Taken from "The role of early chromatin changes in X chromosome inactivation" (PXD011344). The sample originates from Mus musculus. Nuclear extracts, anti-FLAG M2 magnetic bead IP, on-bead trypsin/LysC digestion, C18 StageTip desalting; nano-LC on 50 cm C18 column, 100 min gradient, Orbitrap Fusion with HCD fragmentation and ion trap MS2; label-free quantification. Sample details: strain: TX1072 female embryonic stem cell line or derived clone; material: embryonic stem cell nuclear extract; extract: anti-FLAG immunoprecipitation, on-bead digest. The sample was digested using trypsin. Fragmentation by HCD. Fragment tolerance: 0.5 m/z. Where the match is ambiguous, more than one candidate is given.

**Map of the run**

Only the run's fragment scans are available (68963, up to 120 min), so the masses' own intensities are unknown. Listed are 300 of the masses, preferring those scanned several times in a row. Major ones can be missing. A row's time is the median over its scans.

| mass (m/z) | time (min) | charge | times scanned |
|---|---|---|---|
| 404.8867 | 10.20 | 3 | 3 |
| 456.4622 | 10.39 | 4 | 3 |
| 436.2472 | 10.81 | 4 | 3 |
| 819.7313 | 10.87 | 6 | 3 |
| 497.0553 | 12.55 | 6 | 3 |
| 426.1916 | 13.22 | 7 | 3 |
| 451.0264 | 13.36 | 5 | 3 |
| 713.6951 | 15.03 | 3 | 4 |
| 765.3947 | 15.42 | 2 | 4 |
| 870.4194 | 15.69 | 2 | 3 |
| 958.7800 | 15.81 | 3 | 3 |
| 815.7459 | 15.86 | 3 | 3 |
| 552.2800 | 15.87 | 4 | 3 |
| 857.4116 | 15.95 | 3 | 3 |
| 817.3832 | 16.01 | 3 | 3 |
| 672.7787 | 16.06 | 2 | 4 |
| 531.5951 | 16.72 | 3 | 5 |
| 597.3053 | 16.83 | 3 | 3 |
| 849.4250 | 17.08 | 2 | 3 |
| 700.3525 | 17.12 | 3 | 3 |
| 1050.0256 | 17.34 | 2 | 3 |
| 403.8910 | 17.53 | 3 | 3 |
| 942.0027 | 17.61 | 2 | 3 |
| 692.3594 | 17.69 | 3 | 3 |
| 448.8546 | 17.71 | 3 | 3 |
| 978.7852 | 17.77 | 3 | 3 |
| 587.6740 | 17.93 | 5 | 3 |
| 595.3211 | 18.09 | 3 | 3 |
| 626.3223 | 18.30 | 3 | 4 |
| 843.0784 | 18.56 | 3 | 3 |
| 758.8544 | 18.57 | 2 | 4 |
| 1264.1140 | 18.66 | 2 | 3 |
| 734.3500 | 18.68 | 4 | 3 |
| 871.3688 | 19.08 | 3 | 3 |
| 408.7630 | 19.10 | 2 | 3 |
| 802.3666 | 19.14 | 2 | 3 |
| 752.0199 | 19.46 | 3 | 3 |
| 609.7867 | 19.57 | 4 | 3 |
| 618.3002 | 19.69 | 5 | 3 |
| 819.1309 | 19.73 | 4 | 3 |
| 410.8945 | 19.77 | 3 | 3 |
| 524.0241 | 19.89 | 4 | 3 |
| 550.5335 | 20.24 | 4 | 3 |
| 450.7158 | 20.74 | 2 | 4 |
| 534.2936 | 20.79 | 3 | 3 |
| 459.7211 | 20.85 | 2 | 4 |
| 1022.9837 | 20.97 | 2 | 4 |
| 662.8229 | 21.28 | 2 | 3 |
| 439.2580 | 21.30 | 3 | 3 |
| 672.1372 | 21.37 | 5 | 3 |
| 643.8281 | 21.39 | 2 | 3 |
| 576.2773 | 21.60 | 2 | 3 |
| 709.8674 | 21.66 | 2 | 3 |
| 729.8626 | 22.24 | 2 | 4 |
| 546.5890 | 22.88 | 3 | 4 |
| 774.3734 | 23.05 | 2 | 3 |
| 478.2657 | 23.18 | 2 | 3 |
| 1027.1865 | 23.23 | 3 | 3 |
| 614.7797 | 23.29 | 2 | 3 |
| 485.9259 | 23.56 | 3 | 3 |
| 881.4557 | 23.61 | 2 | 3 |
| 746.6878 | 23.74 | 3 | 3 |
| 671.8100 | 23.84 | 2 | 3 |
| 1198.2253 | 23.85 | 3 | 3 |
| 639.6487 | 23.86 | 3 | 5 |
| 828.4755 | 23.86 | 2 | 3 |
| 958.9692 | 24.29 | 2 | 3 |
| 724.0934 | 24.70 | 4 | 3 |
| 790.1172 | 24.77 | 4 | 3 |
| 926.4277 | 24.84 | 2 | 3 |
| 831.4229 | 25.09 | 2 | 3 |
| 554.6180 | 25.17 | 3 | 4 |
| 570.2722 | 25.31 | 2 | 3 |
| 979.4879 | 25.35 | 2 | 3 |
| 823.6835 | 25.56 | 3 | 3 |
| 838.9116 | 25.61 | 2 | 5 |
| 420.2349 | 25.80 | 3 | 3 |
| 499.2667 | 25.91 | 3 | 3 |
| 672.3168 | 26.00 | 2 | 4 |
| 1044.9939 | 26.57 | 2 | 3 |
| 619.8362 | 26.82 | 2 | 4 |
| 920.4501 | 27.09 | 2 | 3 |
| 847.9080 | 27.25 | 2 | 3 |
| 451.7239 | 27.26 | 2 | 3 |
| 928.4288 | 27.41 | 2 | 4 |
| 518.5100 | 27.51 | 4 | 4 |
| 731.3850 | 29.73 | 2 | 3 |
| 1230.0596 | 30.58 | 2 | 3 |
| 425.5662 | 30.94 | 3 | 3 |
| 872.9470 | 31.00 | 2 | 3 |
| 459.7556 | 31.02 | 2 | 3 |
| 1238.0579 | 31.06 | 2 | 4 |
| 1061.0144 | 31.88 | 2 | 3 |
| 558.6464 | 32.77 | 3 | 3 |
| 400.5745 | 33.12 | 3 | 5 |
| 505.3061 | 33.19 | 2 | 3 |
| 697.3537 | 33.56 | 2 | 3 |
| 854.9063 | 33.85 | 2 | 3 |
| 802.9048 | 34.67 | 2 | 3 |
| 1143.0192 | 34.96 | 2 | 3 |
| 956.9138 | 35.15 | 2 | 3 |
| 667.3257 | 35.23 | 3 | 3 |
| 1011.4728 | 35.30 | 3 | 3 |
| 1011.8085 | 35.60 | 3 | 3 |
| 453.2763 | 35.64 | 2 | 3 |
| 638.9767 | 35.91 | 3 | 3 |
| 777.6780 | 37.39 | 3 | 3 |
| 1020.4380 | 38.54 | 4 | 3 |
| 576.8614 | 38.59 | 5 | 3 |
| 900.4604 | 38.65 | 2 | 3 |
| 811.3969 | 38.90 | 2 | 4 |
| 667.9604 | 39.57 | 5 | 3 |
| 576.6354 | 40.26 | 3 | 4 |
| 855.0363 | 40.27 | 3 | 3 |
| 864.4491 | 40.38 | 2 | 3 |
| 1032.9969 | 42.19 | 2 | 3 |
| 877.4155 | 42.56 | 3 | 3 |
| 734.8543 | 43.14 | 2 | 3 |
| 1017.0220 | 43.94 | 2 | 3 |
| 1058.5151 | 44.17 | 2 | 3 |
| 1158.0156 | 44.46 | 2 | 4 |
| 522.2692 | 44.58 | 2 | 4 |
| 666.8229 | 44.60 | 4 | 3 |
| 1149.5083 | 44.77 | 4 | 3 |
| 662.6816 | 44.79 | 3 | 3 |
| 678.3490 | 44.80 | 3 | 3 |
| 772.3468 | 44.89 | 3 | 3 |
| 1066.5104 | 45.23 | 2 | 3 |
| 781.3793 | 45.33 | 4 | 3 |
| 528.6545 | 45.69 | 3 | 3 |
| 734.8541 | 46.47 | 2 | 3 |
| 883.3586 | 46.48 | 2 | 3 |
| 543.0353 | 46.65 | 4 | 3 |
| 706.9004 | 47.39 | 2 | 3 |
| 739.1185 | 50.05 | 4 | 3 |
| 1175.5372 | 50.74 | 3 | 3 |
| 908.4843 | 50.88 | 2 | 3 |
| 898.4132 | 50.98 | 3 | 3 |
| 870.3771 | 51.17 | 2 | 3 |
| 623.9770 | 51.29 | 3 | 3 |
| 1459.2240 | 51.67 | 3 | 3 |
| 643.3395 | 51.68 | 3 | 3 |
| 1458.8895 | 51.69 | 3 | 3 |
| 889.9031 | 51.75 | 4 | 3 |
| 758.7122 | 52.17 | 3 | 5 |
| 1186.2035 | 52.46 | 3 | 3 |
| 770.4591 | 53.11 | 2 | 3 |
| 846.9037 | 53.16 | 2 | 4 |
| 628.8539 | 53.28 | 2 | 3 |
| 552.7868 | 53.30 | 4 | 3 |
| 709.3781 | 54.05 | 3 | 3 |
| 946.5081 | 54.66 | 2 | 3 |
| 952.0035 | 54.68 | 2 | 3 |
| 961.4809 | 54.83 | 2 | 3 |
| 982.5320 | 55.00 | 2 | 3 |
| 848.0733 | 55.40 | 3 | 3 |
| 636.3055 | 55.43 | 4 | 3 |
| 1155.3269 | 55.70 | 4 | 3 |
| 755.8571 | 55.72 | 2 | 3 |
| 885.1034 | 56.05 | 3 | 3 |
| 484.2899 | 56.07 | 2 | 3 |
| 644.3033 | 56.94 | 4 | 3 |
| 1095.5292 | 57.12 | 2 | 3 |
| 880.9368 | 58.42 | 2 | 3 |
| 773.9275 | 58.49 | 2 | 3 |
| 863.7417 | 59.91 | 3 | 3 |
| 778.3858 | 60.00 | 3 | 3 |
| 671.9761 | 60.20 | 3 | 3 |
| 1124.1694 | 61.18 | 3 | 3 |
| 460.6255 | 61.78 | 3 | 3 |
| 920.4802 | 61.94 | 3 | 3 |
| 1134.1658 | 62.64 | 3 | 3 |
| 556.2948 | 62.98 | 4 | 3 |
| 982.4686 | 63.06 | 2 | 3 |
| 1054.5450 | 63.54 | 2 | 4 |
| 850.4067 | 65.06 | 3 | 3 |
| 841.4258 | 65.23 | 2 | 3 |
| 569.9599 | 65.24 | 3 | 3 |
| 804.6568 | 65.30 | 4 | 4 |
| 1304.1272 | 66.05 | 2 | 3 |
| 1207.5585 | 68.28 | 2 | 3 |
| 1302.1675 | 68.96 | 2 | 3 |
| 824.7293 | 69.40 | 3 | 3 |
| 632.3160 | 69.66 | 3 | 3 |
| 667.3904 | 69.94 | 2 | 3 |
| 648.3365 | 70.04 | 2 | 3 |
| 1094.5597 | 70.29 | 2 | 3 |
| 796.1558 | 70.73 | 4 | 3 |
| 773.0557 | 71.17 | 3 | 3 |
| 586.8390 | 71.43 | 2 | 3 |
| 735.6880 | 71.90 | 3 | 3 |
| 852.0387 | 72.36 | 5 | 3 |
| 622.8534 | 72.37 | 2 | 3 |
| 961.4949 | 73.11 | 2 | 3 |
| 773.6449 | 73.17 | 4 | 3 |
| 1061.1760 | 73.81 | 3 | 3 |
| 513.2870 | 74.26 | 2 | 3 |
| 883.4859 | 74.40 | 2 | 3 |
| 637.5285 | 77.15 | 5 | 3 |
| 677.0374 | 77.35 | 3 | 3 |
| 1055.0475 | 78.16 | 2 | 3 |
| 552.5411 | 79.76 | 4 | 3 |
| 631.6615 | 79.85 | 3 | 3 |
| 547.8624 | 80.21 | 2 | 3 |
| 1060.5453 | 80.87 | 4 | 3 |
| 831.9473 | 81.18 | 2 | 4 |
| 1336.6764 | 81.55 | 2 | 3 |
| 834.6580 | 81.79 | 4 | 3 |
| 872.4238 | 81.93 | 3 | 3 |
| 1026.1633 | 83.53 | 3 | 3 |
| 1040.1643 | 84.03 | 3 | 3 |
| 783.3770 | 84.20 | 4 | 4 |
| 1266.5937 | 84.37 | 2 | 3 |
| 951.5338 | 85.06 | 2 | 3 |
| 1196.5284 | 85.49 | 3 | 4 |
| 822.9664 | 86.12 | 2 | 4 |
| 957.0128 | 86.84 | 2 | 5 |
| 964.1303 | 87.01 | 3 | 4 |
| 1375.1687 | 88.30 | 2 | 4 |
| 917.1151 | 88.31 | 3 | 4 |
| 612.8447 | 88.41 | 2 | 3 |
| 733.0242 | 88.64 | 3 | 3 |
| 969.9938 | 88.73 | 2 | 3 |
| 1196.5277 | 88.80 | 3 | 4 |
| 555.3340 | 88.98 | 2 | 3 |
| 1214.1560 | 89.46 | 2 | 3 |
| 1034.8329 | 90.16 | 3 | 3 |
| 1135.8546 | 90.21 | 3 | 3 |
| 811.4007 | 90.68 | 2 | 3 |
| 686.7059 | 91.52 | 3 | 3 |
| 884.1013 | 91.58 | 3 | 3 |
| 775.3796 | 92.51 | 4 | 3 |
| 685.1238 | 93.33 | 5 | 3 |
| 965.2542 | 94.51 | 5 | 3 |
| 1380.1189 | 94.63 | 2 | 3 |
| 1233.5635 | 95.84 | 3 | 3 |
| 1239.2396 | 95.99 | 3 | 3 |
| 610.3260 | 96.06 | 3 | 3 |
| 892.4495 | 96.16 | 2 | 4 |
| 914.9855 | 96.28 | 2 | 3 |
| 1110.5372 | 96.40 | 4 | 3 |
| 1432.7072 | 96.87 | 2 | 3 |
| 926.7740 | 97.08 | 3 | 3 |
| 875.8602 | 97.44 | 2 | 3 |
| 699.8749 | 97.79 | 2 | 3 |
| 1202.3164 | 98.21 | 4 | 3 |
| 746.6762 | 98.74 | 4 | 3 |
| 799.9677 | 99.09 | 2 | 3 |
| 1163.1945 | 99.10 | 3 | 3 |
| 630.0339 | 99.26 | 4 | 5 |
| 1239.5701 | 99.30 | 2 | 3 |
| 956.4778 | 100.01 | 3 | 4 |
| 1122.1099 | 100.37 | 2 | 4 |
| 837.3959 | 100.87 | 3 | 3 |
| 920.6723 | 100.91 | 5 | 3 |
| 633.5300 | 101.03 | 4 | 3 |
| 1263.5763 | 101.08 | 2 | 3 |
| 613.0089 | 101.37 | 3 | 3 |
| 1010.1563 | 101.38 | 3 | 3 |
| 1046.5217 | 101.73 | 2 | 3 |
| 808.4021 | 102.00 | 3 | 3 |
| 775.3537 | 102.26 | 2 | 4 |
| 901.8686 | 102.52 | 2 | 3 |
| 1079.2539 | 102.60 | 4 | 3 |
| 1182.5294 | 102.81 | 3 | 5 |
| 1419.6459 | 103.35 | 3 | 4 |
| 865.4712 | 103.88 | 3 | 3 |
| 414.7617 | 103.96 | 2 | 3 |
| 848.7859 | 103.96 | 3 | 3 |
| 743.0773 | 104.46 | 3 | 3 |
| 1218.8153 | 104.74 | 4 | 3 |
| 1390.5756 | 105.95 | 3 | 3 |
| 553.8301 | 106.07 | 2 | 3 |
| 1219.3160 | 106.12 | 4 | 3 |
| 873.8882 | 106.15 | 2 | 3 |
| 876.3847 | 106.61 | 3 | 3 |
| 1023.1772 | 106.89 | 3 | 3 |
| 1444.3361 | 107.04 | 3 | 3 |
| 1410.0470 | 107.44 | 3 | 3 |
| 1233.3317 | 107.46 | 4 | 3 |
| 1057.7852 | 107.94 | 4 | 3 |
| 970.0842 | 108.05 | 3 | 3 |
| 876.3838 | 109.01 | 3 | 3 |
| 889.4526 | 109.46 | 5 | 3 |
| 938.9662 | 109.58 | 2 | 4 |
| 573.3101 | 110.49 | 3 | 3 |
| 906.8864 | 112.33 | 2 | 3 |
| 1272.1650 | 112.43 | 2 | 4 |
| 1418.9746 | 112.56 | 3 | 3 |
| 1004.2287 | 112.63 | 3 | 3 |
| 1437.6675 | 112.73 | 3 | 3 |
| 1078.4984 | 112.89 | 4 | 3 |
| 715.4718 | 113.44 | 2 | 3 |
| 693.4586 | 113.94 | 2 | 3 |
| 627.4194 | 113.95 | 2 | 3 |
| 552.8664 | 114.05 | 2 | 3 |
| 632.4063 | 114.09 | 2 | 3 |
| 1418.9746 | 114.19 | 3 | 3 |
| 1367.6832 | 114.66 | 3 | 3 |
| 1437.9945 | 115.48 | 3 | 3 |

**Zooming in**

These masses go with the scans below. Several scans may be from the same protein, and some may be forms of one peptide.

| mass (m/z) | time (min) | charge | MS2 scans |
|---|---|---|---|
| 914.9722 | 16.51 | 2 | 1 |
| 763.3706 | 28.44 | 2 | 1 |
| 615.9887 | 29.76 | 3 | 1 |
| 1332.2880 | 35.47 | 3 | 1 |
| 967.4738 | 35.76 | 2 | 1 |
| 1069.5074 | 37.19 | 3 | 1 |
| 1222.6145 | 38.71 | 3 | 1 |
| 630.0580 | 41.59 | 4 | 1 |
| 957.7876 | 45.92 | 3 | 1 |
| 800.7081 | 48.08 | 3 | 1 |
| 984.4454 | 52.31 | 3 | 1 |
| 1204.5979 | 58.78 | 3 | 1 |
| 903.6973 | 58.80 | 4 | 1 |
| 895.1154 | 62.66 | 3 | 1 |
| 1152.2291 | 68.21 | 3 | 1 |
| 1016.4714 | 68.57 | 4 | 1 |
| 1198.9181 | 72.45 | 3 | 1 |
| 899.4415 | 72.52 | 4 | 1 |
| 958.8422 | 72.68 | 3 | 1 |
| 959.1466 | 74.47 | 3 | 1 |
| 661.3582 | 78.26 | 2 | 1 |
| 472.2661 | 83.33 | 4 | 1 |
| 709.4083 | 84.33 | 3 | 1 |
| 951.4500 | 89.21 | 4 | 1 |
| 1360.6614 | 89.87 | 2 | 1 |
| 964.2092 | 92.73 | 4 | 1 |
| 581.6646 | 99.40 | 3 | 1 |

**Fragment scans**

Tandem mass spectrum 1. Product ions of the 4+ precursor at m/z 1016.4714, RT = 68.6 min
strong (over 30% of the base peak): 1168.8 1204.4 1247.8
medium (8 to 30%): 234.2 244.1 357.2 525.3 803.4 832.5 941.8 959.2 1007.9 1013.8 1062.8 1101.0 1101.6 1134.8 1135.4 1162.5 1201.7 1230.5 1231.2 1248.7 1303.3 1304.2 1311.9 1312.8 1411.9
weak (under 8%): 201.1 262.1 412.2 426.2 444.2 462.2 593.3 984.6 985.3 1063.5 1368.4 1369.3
Top hit: SSSLSVTTDFSESLQSPYTESKEVNGIHEESNPFDSK
Estimated probability: 0.90
Source protein: LIM domain only 7 (Lmo7, E9PYF4)
Peak annotations: y2 234.2, b3-H2O 244.1, b3 262.1, b4-H2O 357.2, b5-H2O 444.2, b5 462.2, y5 593.3, y21+++ 803.4, y22+++ 832.5, y25+++ 941.8, b18++ or y17++ 959.2, y26+++ 984.6, y27+++ 1013.8, y28+++ 1062.8, y29+++ 1101.0, y30+++ 1134.8, y32+++ 1201.7, y21++ 1204.4, y33+++ 1230.5, y22++ 1247.8, y23++ 1311.9, y24++ 1368.4, y25++ 1411.9

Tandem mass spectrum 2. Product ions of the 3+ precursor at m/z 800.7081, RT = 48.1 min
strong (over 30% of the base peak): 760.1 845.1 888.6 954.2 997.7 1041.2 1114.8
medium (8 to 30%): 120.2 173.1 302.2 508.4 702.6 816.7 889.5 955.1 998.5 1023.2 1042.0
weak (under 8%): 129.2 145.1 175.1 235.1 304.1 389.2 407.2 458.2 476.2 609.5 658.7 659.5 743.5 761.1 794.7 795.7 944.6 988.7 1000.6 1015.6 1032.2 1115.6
Top hit: ATFSSMSGLDSVSDSGEGRGSPLR
Estimated probability: 0.99
Source protein: LIM domain only 7 (Lmo7, E9PYF4)
Peak annotations: F immonium 120.2, a2 145.1, b2 173.1, y1 175.1, b3-H2O 302.2, b4-H2O 389.2, b4 407.2, b5-H2O 476.2, y10++ 508.4, y12++ 609.5, y13++ 658.7, y14++ 702.6, y22+++ 743.5, y15++ 760.1, y16++ 816.7, y17++ 845.1, y18++ 888.6, y19++ 954.2, y20++ 997.7, y10 1015.6, y21-H2O++ 1032.2, y21++ 1041.2, y22++ 1114.8

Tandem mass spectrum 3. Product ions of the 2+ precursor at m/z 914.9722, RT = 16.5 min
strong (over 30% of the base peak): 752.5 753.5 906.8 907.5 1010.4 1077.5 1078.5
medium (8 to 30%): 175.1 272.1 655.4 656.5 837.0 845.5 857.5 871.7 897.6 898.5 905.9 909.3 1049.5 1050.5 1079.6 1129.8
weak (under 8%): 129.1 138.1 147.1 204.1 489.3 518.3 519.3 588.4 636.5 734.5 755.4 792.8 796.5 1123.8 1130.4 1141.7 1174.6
Top hit: AYMRNPSSAVPPPAGSVK
Estimated probability: 0.90
Source protein: LIM domain only 7 (Lmo7, E9PYF4)
Peak annotations: y1-H2O 129.1, y1 147.1, b5 636.5, y7 655.4, y8-H2O 734.5, y8 752.5, y8 isotope 753.5, p-H2O++ 905.9, a10 1049.5, b10 1077.5, b10 isotope 1078.5, b11 1174.6

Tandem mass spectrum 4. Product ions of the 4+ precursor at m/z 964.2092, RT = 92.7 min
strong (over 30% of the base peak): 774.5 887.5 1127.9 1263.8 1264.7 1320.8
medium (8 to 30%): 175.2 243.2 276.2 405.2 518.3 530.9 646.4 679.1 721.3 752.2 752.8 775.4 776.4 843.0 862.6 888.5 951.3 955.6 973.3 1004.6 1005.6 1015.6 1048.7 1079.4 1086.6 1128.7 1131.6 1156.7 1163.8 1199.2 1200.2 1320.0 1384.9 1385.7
Top hit: AENTQEELREFQEGSREYEAELEAQLQQIETR
Estimated probability: 0.90
Source protein: Nuclear distribution protein nudE homolog 1 (Nde1, Q9CZA6)
Peak annotations: y1 175.2, y2 276.2, y3 405.2, y4 518.3, y5 646.4, y6 774.5, y6 isotope 775.4, b21+++ 843.0, y7 887.5, y7 isotope 888.5, y8 1015.6, y9 1086.6, b19++ 1163.8, b20++ 1199.2, b21++ 1263.8, b22++ 1320.0, b23++ 1384.9

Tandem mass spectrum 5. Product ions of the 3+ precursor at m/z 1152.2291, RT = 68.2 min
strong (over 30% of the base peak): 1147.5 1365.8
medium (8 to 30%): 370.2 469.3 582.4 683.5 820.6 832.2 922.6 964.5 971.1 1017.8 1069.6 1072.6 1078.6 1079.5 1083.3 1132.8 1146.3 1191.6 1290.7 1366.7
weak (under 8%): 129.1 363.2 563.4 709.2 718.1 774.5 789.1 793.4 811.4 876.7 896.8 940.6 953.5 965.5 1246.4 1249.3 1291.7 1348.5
Top hit: AQQEAERENSKYLDEELMVLNSNSISLTSR
Estimated probability: 0.90
Source protein: LIM domain only 7 (Lmo7, E9PYF4)
Peak annotations: y3 363.2, y5 563.4, b12++ 718.1, b13++ 774.5, b14++ or y15++ 832.2, y9 964.5, y9 isotope 965.5, b17++ 1017.8, y10 1078.6, b18++ 1083.3, b19++ 1132.8, p-H2O+++ 1146.3, y20-H2O++ 1147.5, y11 1191.6, b21++ 1246.4, y12 1290.7, y12 isotope 1291.7

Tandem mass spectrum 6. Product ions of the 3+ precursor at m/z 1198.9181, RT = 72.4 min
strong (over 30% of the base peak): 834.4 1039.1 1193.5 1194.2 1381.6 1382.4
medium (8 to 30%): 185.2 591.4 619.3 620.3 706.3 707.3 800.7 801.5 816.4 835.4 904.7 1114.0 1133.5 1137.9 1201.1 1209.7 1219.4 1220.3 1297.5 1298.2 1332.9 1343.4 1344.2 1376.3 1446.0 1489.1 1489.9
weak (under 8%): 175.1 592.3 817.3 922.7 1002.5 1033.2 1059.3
Top hit: (pyro)-QSPWHSQPAGVYASSSVQDFSRPPPQLLSTSNR
Estimated probability: 0.90
Source protein: LIM domain only 7 (Lmo7, E9PYF4)
Peak annotations: y1 175.1, a5 591.4, b5 619.3, b5 isotope 620.3, b6 706.3, b6 isotope 707.3, y14++ 800.7, b7-H2O 816.4, b7 834.4, b7 isotope 835.4, b9 1002.5, y21++ 1137.9, y11 1209.7, y22++ 1219.4, y24++ 1297.5, y25++ 1332.9, y26++ 1381.6, y28++ 1489.1

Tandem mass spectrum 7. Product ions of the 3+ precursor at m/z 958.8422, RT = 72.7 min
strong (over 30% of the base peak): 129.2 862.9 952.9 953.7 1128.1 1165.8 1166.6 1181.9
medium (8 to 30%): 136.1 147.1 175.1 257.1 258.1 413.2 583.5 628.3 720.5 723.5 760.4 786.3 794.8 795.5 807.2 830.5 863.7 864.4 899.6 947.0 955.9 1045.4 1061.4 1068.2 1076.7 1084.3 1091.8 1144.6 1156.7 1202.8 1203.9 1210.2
Top hit: QFHVYQLQQLDQELLKLEDTEKK picked at isotope +1
Estimated probability: 0.35
Source protein: Cullin-7 (Cul7, Q8VE73), if the peptide is right
Peak annotations: y1-H2O 129.2, Y immonium 136.1, y1 147.1, y2-H2O or b4++ 257.1, b2-H2O or y2-NH3 258.1, b3 413.2, y13++ 794.8, p-H2O+++ 952.9, a9 1144.6, y19++ 1181.9

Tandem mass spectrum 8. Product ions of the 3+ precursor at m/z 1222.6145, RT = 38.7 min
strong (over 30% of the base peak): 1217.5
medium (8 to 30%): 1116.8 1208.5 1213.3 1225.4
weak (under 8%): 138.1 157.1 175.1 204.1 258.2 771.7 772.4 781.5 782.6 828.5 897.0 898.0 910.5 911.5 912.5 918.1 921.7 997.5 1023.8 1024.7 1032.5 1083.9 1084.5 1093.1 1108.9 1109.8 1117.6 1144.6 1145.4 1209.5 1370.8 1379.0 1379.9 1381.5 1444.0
Top hit: RTPLPSEEPHQASLSSTLQRPSSLSSQQSWSTR
Estimated probability: 0.60
Source protein: LIM domain only 7 (Lmo7, E9PYF4), if the peptide is right
Peak annotations: y1 175.1, b7 781.5, b7 isotope 782.6, b8 910.5, b8 isotope 911.5, b20++ 1108.9, a10 1116.8, b10 1144.6

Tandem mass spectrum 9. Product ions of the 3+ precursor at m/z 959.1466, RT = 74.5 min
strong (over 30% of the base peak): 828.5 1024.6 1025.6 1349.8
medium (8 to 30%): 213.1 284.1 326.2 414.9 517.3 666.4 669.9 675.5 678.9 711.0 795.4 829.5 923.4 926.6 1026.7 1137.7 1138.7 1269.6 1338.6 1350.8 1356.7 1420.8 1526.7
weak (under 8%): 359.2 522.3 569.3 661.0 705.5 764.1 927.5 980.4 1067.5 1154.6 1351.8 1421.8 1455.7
Top hit: RSQFFEQGSSDSVAPDLPVPTLSAPSR
Estimated probability: 0.99
Source protein: LIM domain only 7 (Lmo7, E9PYF4)
Peak annotations: y3 359.2, y8++ 414.9, y5 517.3, y11++ 569.3, b5 666.4, b12-H2O++ 669.9, y13++ 675.5, b12++ 678.9, y14++ 711.0, b14++ 764.1, b6 795.4, y8 828.5, y8 isotope 829.5, b7 923.4, b17++ 926.6, b8 980.4, y10 1024.6, y10 isotope 1025.6, b9 1067.5, y11 1137.7, y11 isotope 1138.7, b10 1154.6, b11 1269.6, b12-H2O 1338.6, y13 1349.8, y13 isotope 1350.8, b12 1356.7, y14 1420.8, y14 isotope 1421.8, b13 1455.7, b14 1526.7

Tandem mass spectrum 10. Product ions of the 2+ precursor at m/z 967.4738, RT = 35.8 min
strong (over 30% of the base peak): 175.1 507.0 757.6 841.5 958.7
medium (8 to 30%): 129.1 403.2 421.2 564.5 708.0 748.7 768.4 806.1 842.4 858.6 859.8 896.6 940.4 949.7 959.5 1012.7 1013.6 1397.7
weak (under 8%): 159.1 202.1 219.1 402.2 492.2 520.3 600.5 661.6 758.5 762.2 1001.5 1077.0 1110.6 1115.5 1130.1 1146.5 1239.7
Top hit: SMSDVSAEDVQNLRQVR
Estimated probability: 0.90
Source protein: LIM domain only 7 (Lmo7, E9PYF4)
Peak annotations: y1 175.1, b2-NH3 202.1, b2 219.1, y3 402.2, b4-H2O 403.2, b4 421.2, a5 492.2, y8++ 507.0, b5 520.3, y9++ 564.5, y12++ 708.0, y13-H2O++ 748.7, y13++ 757.6, y6-NH3 768.4, y14-H2O++ 806.1, y15++ 858.6, y7-NH3 896.6, p-H2O++ 958.7, y8 1012.7, y8 isotope 1013.6, y9-NH3 1110.6, y10-NH3 1239.7, y12-NH3 1397.7

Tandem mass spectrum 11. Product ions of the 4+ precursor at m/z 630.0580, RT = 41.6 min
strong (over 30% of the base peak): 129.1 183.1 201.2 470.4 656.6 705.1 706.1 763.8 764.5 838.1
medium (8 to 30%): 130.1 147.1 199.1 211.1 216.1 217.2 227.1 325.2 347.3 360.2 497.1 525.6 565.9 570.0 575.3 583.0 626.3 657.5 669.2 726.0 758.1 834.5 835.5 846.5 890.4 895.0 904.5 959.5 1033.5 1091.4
Top hit: EVNGIHEESNPFDSKASESISLK
Estimated probability: 0.99
Source protein: LIM domain only 7 (Lmo7, E9PYF4)
Peak annotations: y1-H2O 129.1, y1 147.1, a2 201.2, b2-H2O 211.1, b3-H2O 325.2, y3 347.3, y13+++ 470.4, y10++ 525.6, y11++ 583.0, y12++ 656.6, y13++ 705.1, b13-H2O++ or y20+++ 726.0, y21+++ or y7 763.8, y8 834.5, b8-H2O 890.4, b10-H2O 1091.4

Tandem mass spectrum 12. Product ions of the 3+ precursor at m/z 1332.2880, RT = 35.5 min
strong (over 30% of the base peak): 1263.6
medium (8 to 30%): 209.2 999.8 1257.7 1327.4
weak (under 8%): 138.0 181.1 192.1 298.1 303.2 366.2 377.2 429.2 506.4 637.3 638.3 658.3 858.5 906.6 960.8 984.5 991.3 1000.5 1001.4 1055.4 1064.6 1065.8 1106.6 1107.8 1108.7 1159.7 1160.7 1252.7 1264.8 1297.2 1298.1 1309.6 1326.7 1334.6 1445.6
Top hit: AHPAEMPKEDSTTFANREDSVVAETQLASHSPEEQR
Estimated probability: 0.90
Source protein: LIM domain only 7 (Lmo7, E9PYF4)
Peak annotations: b2-NH3 192.1, b2 209.2, b4 377.2, b5 506.4, b6 637.3, b6 isotope 638.3, y5 658.3, p-H2O+++ 1326.7

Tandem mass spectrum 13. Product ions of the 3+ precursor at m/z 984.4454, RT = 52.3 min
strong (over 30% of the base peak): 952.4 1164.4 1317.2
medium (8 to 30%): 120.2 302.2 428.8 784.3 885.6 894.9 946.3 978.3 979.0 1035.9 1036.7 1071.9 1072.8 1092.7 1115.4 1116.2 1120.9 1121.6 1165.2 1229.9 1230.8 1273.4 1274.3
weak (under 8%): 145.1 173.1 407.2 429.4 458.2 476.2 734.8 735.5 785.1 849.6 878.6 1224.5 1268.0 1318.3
Relative to scan 2, this peptide measures about 551.21 Da heavier. Shared peaks include that scan's b2 and b4. Moved by the same mass, divided by the ion's charge: that scan's y10++ to 784.3 (y14++ here), y14++ to 978.3 (y18++ here), y15++ to 1035.9 (y19++ here), y17++ to 1120.9 (y21++ here), y18++ to 1164.4 (y22++ here).
Top hit: ATFSSMSGLDSVSDSGEGRGS(ph)PLREVSR
Estimated probability: 0.65
Alternative assignments: ATFSSMSGLDSVSDS(ph)GEGRGSPLREVSR (0.10)
Source protein: LIM domain only 7 (Lmo7, E9PYF4), if the peptide is right
Peak annotations (first sequence): F immonium 120.2, a2 145.1, b2 173.1, b3-H2O 302.2, b4 407.2, y7++ 428.8, b5-H2O 476.2, y14-H3PO4++ 734.8, y14++ 784.3, b18-H2O++ 849.6, y18++ 978.3, y19++ 1035.9, y21-H3PO4++ 1071.9, y22-H3PO4++ 1115.4, y21++ 1120.9, y22++ 1164.4, y24-H3PO4++ 1224.5, y23++ 1229.9, y25-H3PO4++ 1268.0, y24++ 1273.4

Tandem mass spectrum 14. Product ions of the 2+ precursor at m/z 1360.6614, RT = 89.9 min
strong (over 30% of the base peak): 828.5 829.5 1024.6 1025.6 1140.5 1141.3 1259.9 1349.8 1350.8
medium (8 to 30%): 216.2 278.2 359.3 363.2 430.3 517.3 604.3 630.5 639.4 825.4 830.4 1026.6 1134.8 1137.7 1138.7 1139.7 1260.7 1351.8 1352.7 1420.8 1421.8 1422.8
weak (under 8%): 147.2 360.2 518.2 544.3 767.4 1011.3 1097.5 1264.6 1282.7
Top hit: SQFFEQGSSDSVAPDLPVPTLSAPSR picked at isotope +1
Estimated probability: 0.75
Alternative assignments: SQFFEQ(deam)GSSDSVAPDLPVPTLSAPSR (0.10)
Source protein: LIM domain only 7 (Lmo7, E9PYF4)
Peak annotations (first sequence): b2 216.2, y3 359.3, y3 isotope 360.2, b3 363.2, y4 430.3, y5 517.3, y5 isotope 518.2, y6 630.5, b5 639.4, b6 767.4, y8 828.5, y8 isotope 829.5, y10 1024.6, y10 isotope 1025.6, y11 1137.7, b12-NH3 1282.7, y13 1349.8, p-H2O++ 1350.8, y14 1420.8

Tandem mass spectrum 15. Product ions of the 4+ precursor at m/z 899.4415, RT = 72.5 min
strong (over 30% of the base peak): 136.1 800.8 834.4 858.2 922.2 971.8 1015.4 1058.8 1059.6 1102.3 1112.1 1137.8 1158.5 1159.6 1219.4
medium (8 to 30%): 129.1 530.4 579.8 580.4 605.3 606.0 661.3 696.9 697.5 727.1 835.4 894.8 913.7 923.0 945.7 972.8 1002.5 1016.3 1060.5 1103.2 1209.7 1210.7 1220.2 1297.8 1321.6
The same neutral mass as scan 6, at another charge and at about the same time. The peaks in common include that scan's b7, b9, y11, y14++, y21++ and y22++.
Top hit: (pyro)-QSPWHSQPAGVYASSSVQDFSRPPPQLLSTSNR
Estimated probability: 0.99
Source protein: LIM domain only 7 (Lmo7, E9PYF4)
Peak annotations: Y immonium 136.1, b10++ 530.4, b11++ 579.8, y11++ 605.3, b12++ 661.3, b13++ 696.9, y13++ 727.1, y14++ 800.8, b7 834.4, b7 isotope 835.4, y15++ 858.2, y16++ 922.2, y17++ 971.8, b9 1002.5, y18++ or y9 1015.4, y19++ 1058.8, b10 1059.6, b10 isotope 1060.5, y20++ 1102.3, y21++ 1137.8, b11 1158.5, b11 isotope 1159.6, y11 1209.7, y11 isotope 1210.7, y22++ 1219.4, b12 1321.6

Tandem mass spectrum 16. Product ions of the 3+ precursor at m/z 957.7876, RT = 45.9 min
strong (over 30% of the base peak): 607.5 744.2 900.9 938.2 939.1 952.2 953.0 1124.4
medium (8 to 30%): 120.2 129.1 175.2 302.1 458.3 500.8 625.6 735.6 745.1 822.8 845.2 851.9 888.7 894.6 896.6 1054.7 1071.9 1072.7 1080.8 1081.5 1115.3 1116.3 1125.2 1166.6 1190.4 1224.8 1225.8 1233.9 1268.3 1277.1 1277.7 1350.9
Against scan 2, the neutral mass is about 471.24 Da heavier. The peaks in common include that scan's y1. Moved by the same mass, divided by the ion's charge: that scan's y10++ to 744.2 (y14++ here), y12++ to 845.2 (y16++ here), y13++ to 894.6 (y17++ here), y14++ to 938.2 (y18++ here), y17++ to 1080.8 (y21++ here).
Top hit: ATFSSMSGLDSVSDSGEGRGSPLREVSR
Estimated probability: 0.90
Source protein: LIM domain only 7 (Lmo7, E9PYF4)
Peak annotations: F immonium 120.2, y1 175.2, b3-H2O 302.1, y9++ 500.8, y11++ 607.5, y14++ 744.2, y24+++ 822.8, y16++ 845.2, y17++ 894.6, y26+++ 900.9, y18++ 938.2, p-H2O+++ 952.2, y21++ 1080.8, y22++ 1124.4, y25++ 1277.1

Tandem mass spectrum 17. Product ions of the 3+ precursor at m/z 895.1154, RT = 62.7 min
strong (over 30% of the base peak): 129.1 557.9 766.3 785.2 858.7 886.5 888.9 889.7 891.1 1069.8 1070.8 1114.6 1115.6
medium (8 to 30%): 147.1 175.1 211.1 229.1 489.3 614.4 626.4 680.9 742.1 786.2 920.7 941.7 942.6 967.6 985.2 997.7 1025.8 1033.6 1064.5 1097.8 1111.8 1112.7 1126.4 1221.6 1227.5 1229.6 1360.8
Top hit: ACEQIGLKEAQLFHPGDLQDLSNR picked at isotope +1
Estimated probability: 0.70
Source protein: LIM domain only 7 (Lmo7, E9PYF4), if the peptide is right
Peak annotations: a2 147.1, y1 or b2 175.1, y4 489.3, y10++ 557.9, y11++ 626.4, b14++ 785.2, p-H2O+++ 888.9, y16++ 920.7, y8-H2O 942.6, y19++ 1069.8, b20++ 1097.8, y10 1114.6, y10 isotope 1115.6, y20++ 1126.4

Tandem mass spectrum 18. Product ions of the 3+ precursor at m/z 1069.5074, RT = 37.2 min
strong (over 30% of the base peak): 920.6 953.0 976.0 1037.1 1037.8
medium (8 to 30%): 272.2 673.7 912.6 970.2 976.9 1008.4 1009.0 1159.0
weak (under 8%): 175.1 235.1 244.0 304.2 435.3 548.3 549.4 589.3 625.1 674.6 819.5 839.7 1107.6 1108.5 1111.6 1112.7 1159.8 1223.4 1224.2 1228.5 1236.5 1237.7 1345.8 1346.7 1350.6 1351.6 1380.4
Top hit: LAPS(ph)PSEEPRQASGSSAEPHQAPLLSTEPR
Estimated probability: 0.50
Alternative assignments: LAPSPS(ph)EEPRQASGSSAEPHQAPLLSTEPR (0.10); LAPSPSEEPRQASGSS(ph)AEPHQAPLLSTEPR (0.10); LAPSPSEEPRQASGS(ph)SAEPHQAPLLSTEPR (0.10)
Source protein: LIM domain only 7 (Lmo7, E9PYF4)
Peak annotations (first sequence): y1 175.1, y2 272.2, y5 589.3, y11++ 625.1, y12++ 673.7, y8 912.6, y27+++ 976.0, y28+++ 1008.4, p-H3PO4+++ 1037.1, y10 1111.6, b21++ 1112.7, y22++ 1159.0, y23++ 1223.4, y12 1345.8, y12 isotope 1346.7

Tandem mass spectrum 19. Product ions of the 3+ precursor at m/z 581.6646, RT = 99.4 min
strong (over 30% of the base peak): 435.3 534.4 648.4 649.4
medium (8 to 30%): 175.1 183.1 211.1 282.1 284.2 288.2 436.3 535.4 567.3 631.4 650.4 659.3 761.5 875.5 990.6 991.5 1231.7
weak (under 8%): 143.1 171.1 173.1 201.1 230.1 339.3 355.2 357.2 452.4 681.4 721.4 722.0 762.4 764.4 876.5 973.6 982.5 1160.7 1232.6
Top hit: LSTPIAGLDNINVFLR
Estimated probability: 0.99
Source protein: LIM domain only 7 (Lmo7, E9PYF4)
Peak annotations: a2 173.1, y1 175.1, b2-H2O 183.1, b2 201.1, b3-H2O 284.2, y2 288.2, y3 435.3, y3 isotope 436.3, y4 534.4, y4 isotope 535.4, y5-NH3 631.4, y5 648.4, y5 isotope 649.4, y13++ 721.4, y6 761.5, y6 isotope 762.4, y7 875.5, y7 isotope 876.5, y8-NH3 973.6, b10 982.5, y8 990.6, y8 isotope 991.5, y10 1160.7, y11 1231.7, y11 isotope 1232.6

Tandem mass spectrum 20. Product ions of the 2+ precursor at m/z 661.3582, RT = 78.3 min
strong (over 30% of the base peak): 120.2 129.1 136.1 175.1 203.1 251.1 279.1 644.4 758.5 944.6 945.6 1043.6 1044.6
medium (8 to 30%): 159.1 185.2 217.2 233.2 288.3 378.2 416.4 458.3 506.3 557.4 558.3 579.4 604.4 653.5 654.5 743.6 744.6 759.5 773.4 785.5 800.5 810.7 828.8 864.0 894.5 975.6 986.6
Top hit: FMVWNSVGIIR
Estimated probability: 0.99
Source protein: WD repeat and HMG-box DNA-binding protein 1 (Wdhd1, P59328)
Peak annotations: W immonium 159.1, y1 175.1, a2 251.1, b2 279.1, y2 288.3, b3 378.2, y4 458.3, y5 557.4, y6 644.4, y7 758.5, y7 isotope 759.5, y8 944.6, y8 isotope 945.6, y9 1043.6, y9 isotope 1044.6

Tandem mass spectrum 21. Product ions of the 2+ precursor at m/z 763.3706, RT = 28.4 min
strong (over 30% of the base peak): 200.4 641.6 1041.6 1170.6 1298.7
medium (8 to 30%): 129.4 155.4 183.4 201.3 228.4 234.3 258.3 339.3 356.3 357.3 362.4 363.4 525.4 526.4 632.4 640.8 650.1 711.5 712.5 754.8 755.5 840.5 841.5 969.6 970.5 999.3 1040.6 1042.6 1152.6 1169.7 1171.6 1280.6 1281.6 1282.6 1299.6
Top hit: not identified

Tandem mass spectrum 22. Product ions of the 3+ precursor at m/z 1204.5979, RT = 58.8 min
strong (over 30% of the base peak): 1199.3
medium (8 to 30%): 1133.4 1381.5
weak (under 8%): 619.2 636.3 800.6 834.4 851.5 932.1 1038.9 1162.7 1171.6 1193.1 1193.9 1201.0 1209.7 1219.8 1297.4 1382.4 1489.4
Compared with scan 15, the neutral mass is about 17.03 Da heavier. The peaks in common include scan 15's y11 and y14++. Moved by the same mass: that scan's b7 to 851.5.
Top hit: QSPWHSQPAGVYASSSVQDFSRPPPQLLSTSNR
Estimated probability: 0.60
Source protein: LIM domain only 7 (Lmo7, E9PYF4), if the peptide is right
Peak annotations: b5 636.3, y14++ 800.6, b7 851.5, y29+++ 1038.9, y31+++ 1133.4, b22-H2O++ 1193.1, y11 1209.7, y26++ 1381.5

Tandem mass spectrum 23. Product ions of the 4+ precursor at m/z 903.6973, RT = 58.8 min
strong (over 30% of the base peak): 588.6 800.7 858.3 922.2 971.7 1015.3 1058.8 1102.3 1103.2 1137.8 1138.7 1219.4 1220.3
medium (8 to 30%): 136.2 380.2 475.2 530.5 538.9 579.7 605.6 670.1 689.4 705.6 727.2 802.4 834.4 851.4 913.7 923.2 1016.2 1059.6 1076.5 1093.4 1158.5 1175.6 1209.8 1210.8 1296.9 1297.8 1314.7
Relative to scan 15, the neutral mass is about 17.02 Da heavier. Recurring here: scan 15's y14++, y15++, y16++, y17++, y19++, y20++, y21++ and y22++. Moved by the same mass, divided by the ion's charge: scan 15's b7 to 851.4, b10 to 1076.5, b10++ to 538.9, b11 to 1175.6, b11++ to 588.6.
Top hit: QSPWHSQPAGVYASSSVQDFSRPPPQLLSTSNR
Estimated probability: 0.99
Source protein: LIM domain only 7 (Lmo7, E9PYF4)
Peak annotations: Y immonium 136.2, b8++ 475.2, b10++ 538.9, b11++ 588.6, y11++ 605.6, b12++ 670.1, b13++ 705.6, y13++ 727.2, y14++ 800.7, b7-NH3 or b23+++ 834.4, b7 851.4, y15++ 858.3, y16++ 922.2, y17++ 971.7, y18++ or y9 1015.3, y19++ 1058.8, b10 1076.5, y20++ 1102.3, y21++ 1137.8, b11-NH3 1158.5, b11 1175.6, y11 1209.8, y22++ 1219.4, y24++ 1296.9

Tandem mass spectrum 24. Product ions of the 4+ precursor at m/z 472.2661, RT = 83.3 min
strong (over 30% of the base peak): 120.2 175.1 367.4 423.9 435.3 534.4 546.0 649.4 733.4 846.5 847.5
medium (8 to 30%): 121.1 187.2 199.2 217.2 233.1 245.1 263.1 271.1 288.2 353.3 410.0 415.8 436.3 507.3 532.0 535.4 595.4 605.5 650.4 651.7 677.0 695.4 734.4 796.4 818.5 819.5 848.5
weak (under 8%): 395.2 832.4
Top hit: THRPIQIPFFDVFLR
Estimated probability: 0.99
Source protein: Cullin-7 (Cul7, Q8VE73)
Peak annotations: y1 175.1, y2 288.2, b6++ or a3 367.4, b3 395.2, b7++ 423.9, y3 435.3, y3 isotope 436.3, y4 534.4, y4 isotope 535.4, b9++ 546.0, b5 605.5, y5 649.4, y5 isotope 650.4, b11++ 677.0, b6 733.4, b6 isotope 734.4, y6 796.4, b7 846.5, b7 isotope 847.5

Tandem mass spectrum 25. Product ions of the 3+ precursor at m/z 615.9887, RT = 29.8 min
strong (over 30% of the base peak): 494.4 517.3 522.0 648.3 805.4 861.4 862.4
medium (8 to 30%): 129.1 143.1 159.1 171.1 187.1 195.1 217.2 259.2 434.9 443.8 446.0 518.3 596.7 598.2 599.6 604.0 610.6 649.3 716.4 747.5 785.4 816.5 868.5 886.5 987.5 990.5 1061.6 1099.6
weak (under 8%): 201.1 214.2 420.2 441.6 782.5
Top hit: SVNKELNTVNVMPSASR
Estimated probability: 0.99
Source protein: Cullin-7 (Cul7, Q8VE73)
Peak annotations: a2 159.1, b2 187.1, y5++ 259.2, y4 420.2, b8-H2O++ 434.9, b8++ 443.8, y5 517.3, y5 isotope 518.3, y6 648.3, y6 isotope 649.3, y7 747.5, b7 785.4, y8 861.4, y8 isotope 862.4, b8-H2O 868.5, b8 886.5, y10 1061.6, b10 1099.6

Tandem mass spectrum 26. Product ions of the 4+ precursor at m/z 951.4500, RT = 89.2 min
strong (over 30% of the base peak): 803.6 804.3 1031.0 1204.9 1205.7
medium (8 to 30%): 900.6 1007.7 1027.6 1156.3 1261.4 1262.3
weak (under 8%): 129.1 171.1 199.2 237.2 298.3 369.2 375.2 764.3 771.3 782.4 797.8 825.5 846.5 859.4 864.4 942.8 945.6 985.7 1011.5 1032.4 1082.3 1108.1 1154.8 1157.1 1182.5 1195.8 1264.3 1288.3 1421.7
Top hit: TYSSDDILDDGVLPPTVTLSETSYQSERLEDEAR picked at isotope +1
Estimated probability: 0.60
Alternative assignments: TYSSDDILDDGVLPPTVTLSETSYQ(deam)SERLEDEAR (0.20)
Source protein: LIM domain only 7 (Lmo7, E9PYF4), if the peptide is right
Peak annotations (first sequence): a2 237.2, y3 375.2, b7-H2O 764.3, y20+++ 771.3, b7 782.4, y21+++ 803.6, y15++ 900.6, b18++ 945.6, y17++ or y27+++ 1007.7, y20++ 1156.3, b11 1182.5, y21++ 1204.9, y22++ 1261.4

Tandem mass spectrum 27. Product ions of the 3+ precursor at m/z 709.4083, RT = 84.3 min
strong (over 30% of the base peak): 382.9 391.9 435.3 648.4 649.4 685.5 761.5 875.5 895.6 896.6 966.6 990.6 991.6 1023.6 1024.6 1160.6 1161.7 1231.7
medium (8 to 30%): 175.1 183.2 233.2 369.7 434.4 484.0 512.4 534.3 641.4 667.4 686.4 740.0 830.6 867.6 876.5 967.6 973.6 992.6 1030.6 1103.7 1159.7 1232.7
Relative to scan 19, the neutral mass is about 383.23 Da heavier. Shared peaks include scan 19's y3, y4, y5, y6, y7, y8, y10 and y11.
Top hit: INRLSTPIAGLDNINVFLR
Estimated probability: 0.99
Source protein: LIM domain only 7 (Lmo7, E9PYF4)
Peak annotations: y1 175.1, b7++ 391.9, y3 435.3, b9++ 484.0, b10++ 512.4, y4 534.3, y5 648.4, y5 isotope 649.4, b6-H2O 667.4, b6 685.5, b6 isotope 686.4, b14++ 740.0, y6 761.5, a8 867.6, y7 875.5, y7 isotope 876.5, b8 895.6, b8 isotope 896.6, b9 966.6, b9 isotope 967.6, y8-NH3 973.6, y8 990.6, y8 isotope 991.6, b10 1023.6, b10 isotope 1024.6, y9 1103.7, y10 1160.6, y10 isotope 1161.7, y11 1231.7, y11 isotope 1232.7

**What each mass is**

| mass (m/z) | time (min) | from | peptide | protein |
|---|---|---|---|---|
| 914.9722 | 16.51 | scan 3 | AYMRNPSSAVPPPAGSVK | Lmo7 |
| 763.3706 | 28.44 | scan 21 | unknown | - |
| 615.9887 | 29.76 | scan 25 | SVNKELNTVNVMPSASR | Cul7 |
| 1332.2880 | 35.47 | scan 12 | AHPAEMPKEDSTTFANREDSVVAETQLASHSPEEQR | Lmo7 |
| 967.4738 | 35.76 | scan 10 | SMSDVSAEDVQNLRQVR | Lmo7 |
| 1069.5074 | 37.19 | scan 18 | LAPS(ph)PSEEPRQASGSSAEPHQAPLLSTEPR (site uncertain) | Lmo7 |
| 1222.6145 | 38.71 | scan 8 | RTPLPSEEPHQASLSSTLQRPSSLSSQQSWSTR (uncertain) | Lmo7, if the peptide is right |
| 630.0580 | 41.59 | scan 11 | EVNGIHEESNPFDSKASESISLK | Lmo7 |
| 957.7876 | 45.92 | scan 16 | ATFSSMSGLDSVSDSGEGRGSPLREVSR | Lmo7 |
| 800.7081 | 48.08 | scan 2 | ATFSSMSGLDSVSDSGEGRGSPLR | Lmo7 |
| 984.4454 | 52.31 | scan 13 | ATFSSMSGLDSVSDSGEGRGS(ph)PLREVSR (uncertain) | Lmo7, if the peptide is right |
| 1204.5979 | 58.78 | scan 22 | QSPWHSQPAGVYASSSVQDFSRPPPQLLSTSNR (uncertain) | Lmo7, if the peptide is right |
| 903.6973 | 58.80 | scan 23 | QSPWHSQPAGVYASSSVQDFSRPPPQLLSTSNR | Lmo7 |
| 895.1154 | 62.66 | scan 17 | ACEQIGLKEAQLFHPGDLQDLSNR picked at isotope +1 (uncertain) | Lmo7, if the peptide is right |
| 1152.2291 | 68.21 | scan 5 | AQQEAERENSKYLDEELMVLNSNSISLTSR | Lmo7 |
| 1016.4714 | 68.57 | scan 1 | SSSLSVTTDFSESLQSPYTESKEVNGIHEESNPFDSK | Lmo7 |
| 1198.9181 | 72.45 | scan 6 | (pyro)-QSPWHSQPAGVYASSSVQDFSRPPPQLLSTSNR | Lmo7 |
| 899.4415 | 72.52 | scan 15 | (pyro)-QSPWHSQPAGVYASSSVQDFSRPPPQLLSTSNR | Lmo7 |
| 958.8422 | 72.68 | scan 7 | QFHVYQLQQLDQELLKLEDTEKK picked at isotope +1 (only a guess) | Cul7, if the peptide is right |
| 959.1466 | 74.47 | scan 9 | RSQFFEQGSSDSVAPDLPVPTLSAPSR | Lmo7 |
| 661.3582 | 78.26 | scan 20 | FMVWNSVGIIR | Wdhd1 |
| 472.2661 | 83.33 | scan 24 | THRPIQIPFFDVFLR | Cul7 |
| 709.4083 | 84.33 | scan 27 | INRLSTPIAGLDNINVFLR | Lmo7 |
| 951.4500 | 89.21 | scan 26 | TYSSDDILDDGVLPPTVTLSETSYQSERLEDEAR picked at isotope +1 (uncertain) | Lmo7, if the peptide is right |
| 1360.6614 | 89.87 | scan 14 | SQFFEQGSSDSVAPDLPVPTLSAPSR picked at isotope +1 (uncertain) | Lmo7 |
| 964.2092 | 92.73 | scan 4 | AENTQEELREFQEGSREYEAELEAQLQQIETR | Nde1 |
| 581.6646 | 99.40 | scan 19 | LSTPIAGLDNINVFLR | Lmo7 |

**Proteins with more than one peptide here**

- Scans 1, 2, 3, 5, 6, 9, 10, 11, 12, 14, 15, 16, 18, 19, 23 and 27: 14 peptides of LIM domain only 7 (Lmo7, E9PYF4). These scans cover residues 60-78, 652-668, 783-848, 1000-1027, 1141-1185, 1190-1216, 1257-1286 and 1547-1597 of its 1699 residues. Scans 8, 13, 17, 22 and 26 may belong here too.
- Scans 24 and 25: 2 peptides of Cullin-7 (Cul7, Q8VE73). These scans cover residues 790-804 and 894-910 of its 1689 residues. Scan 7 may belong here too.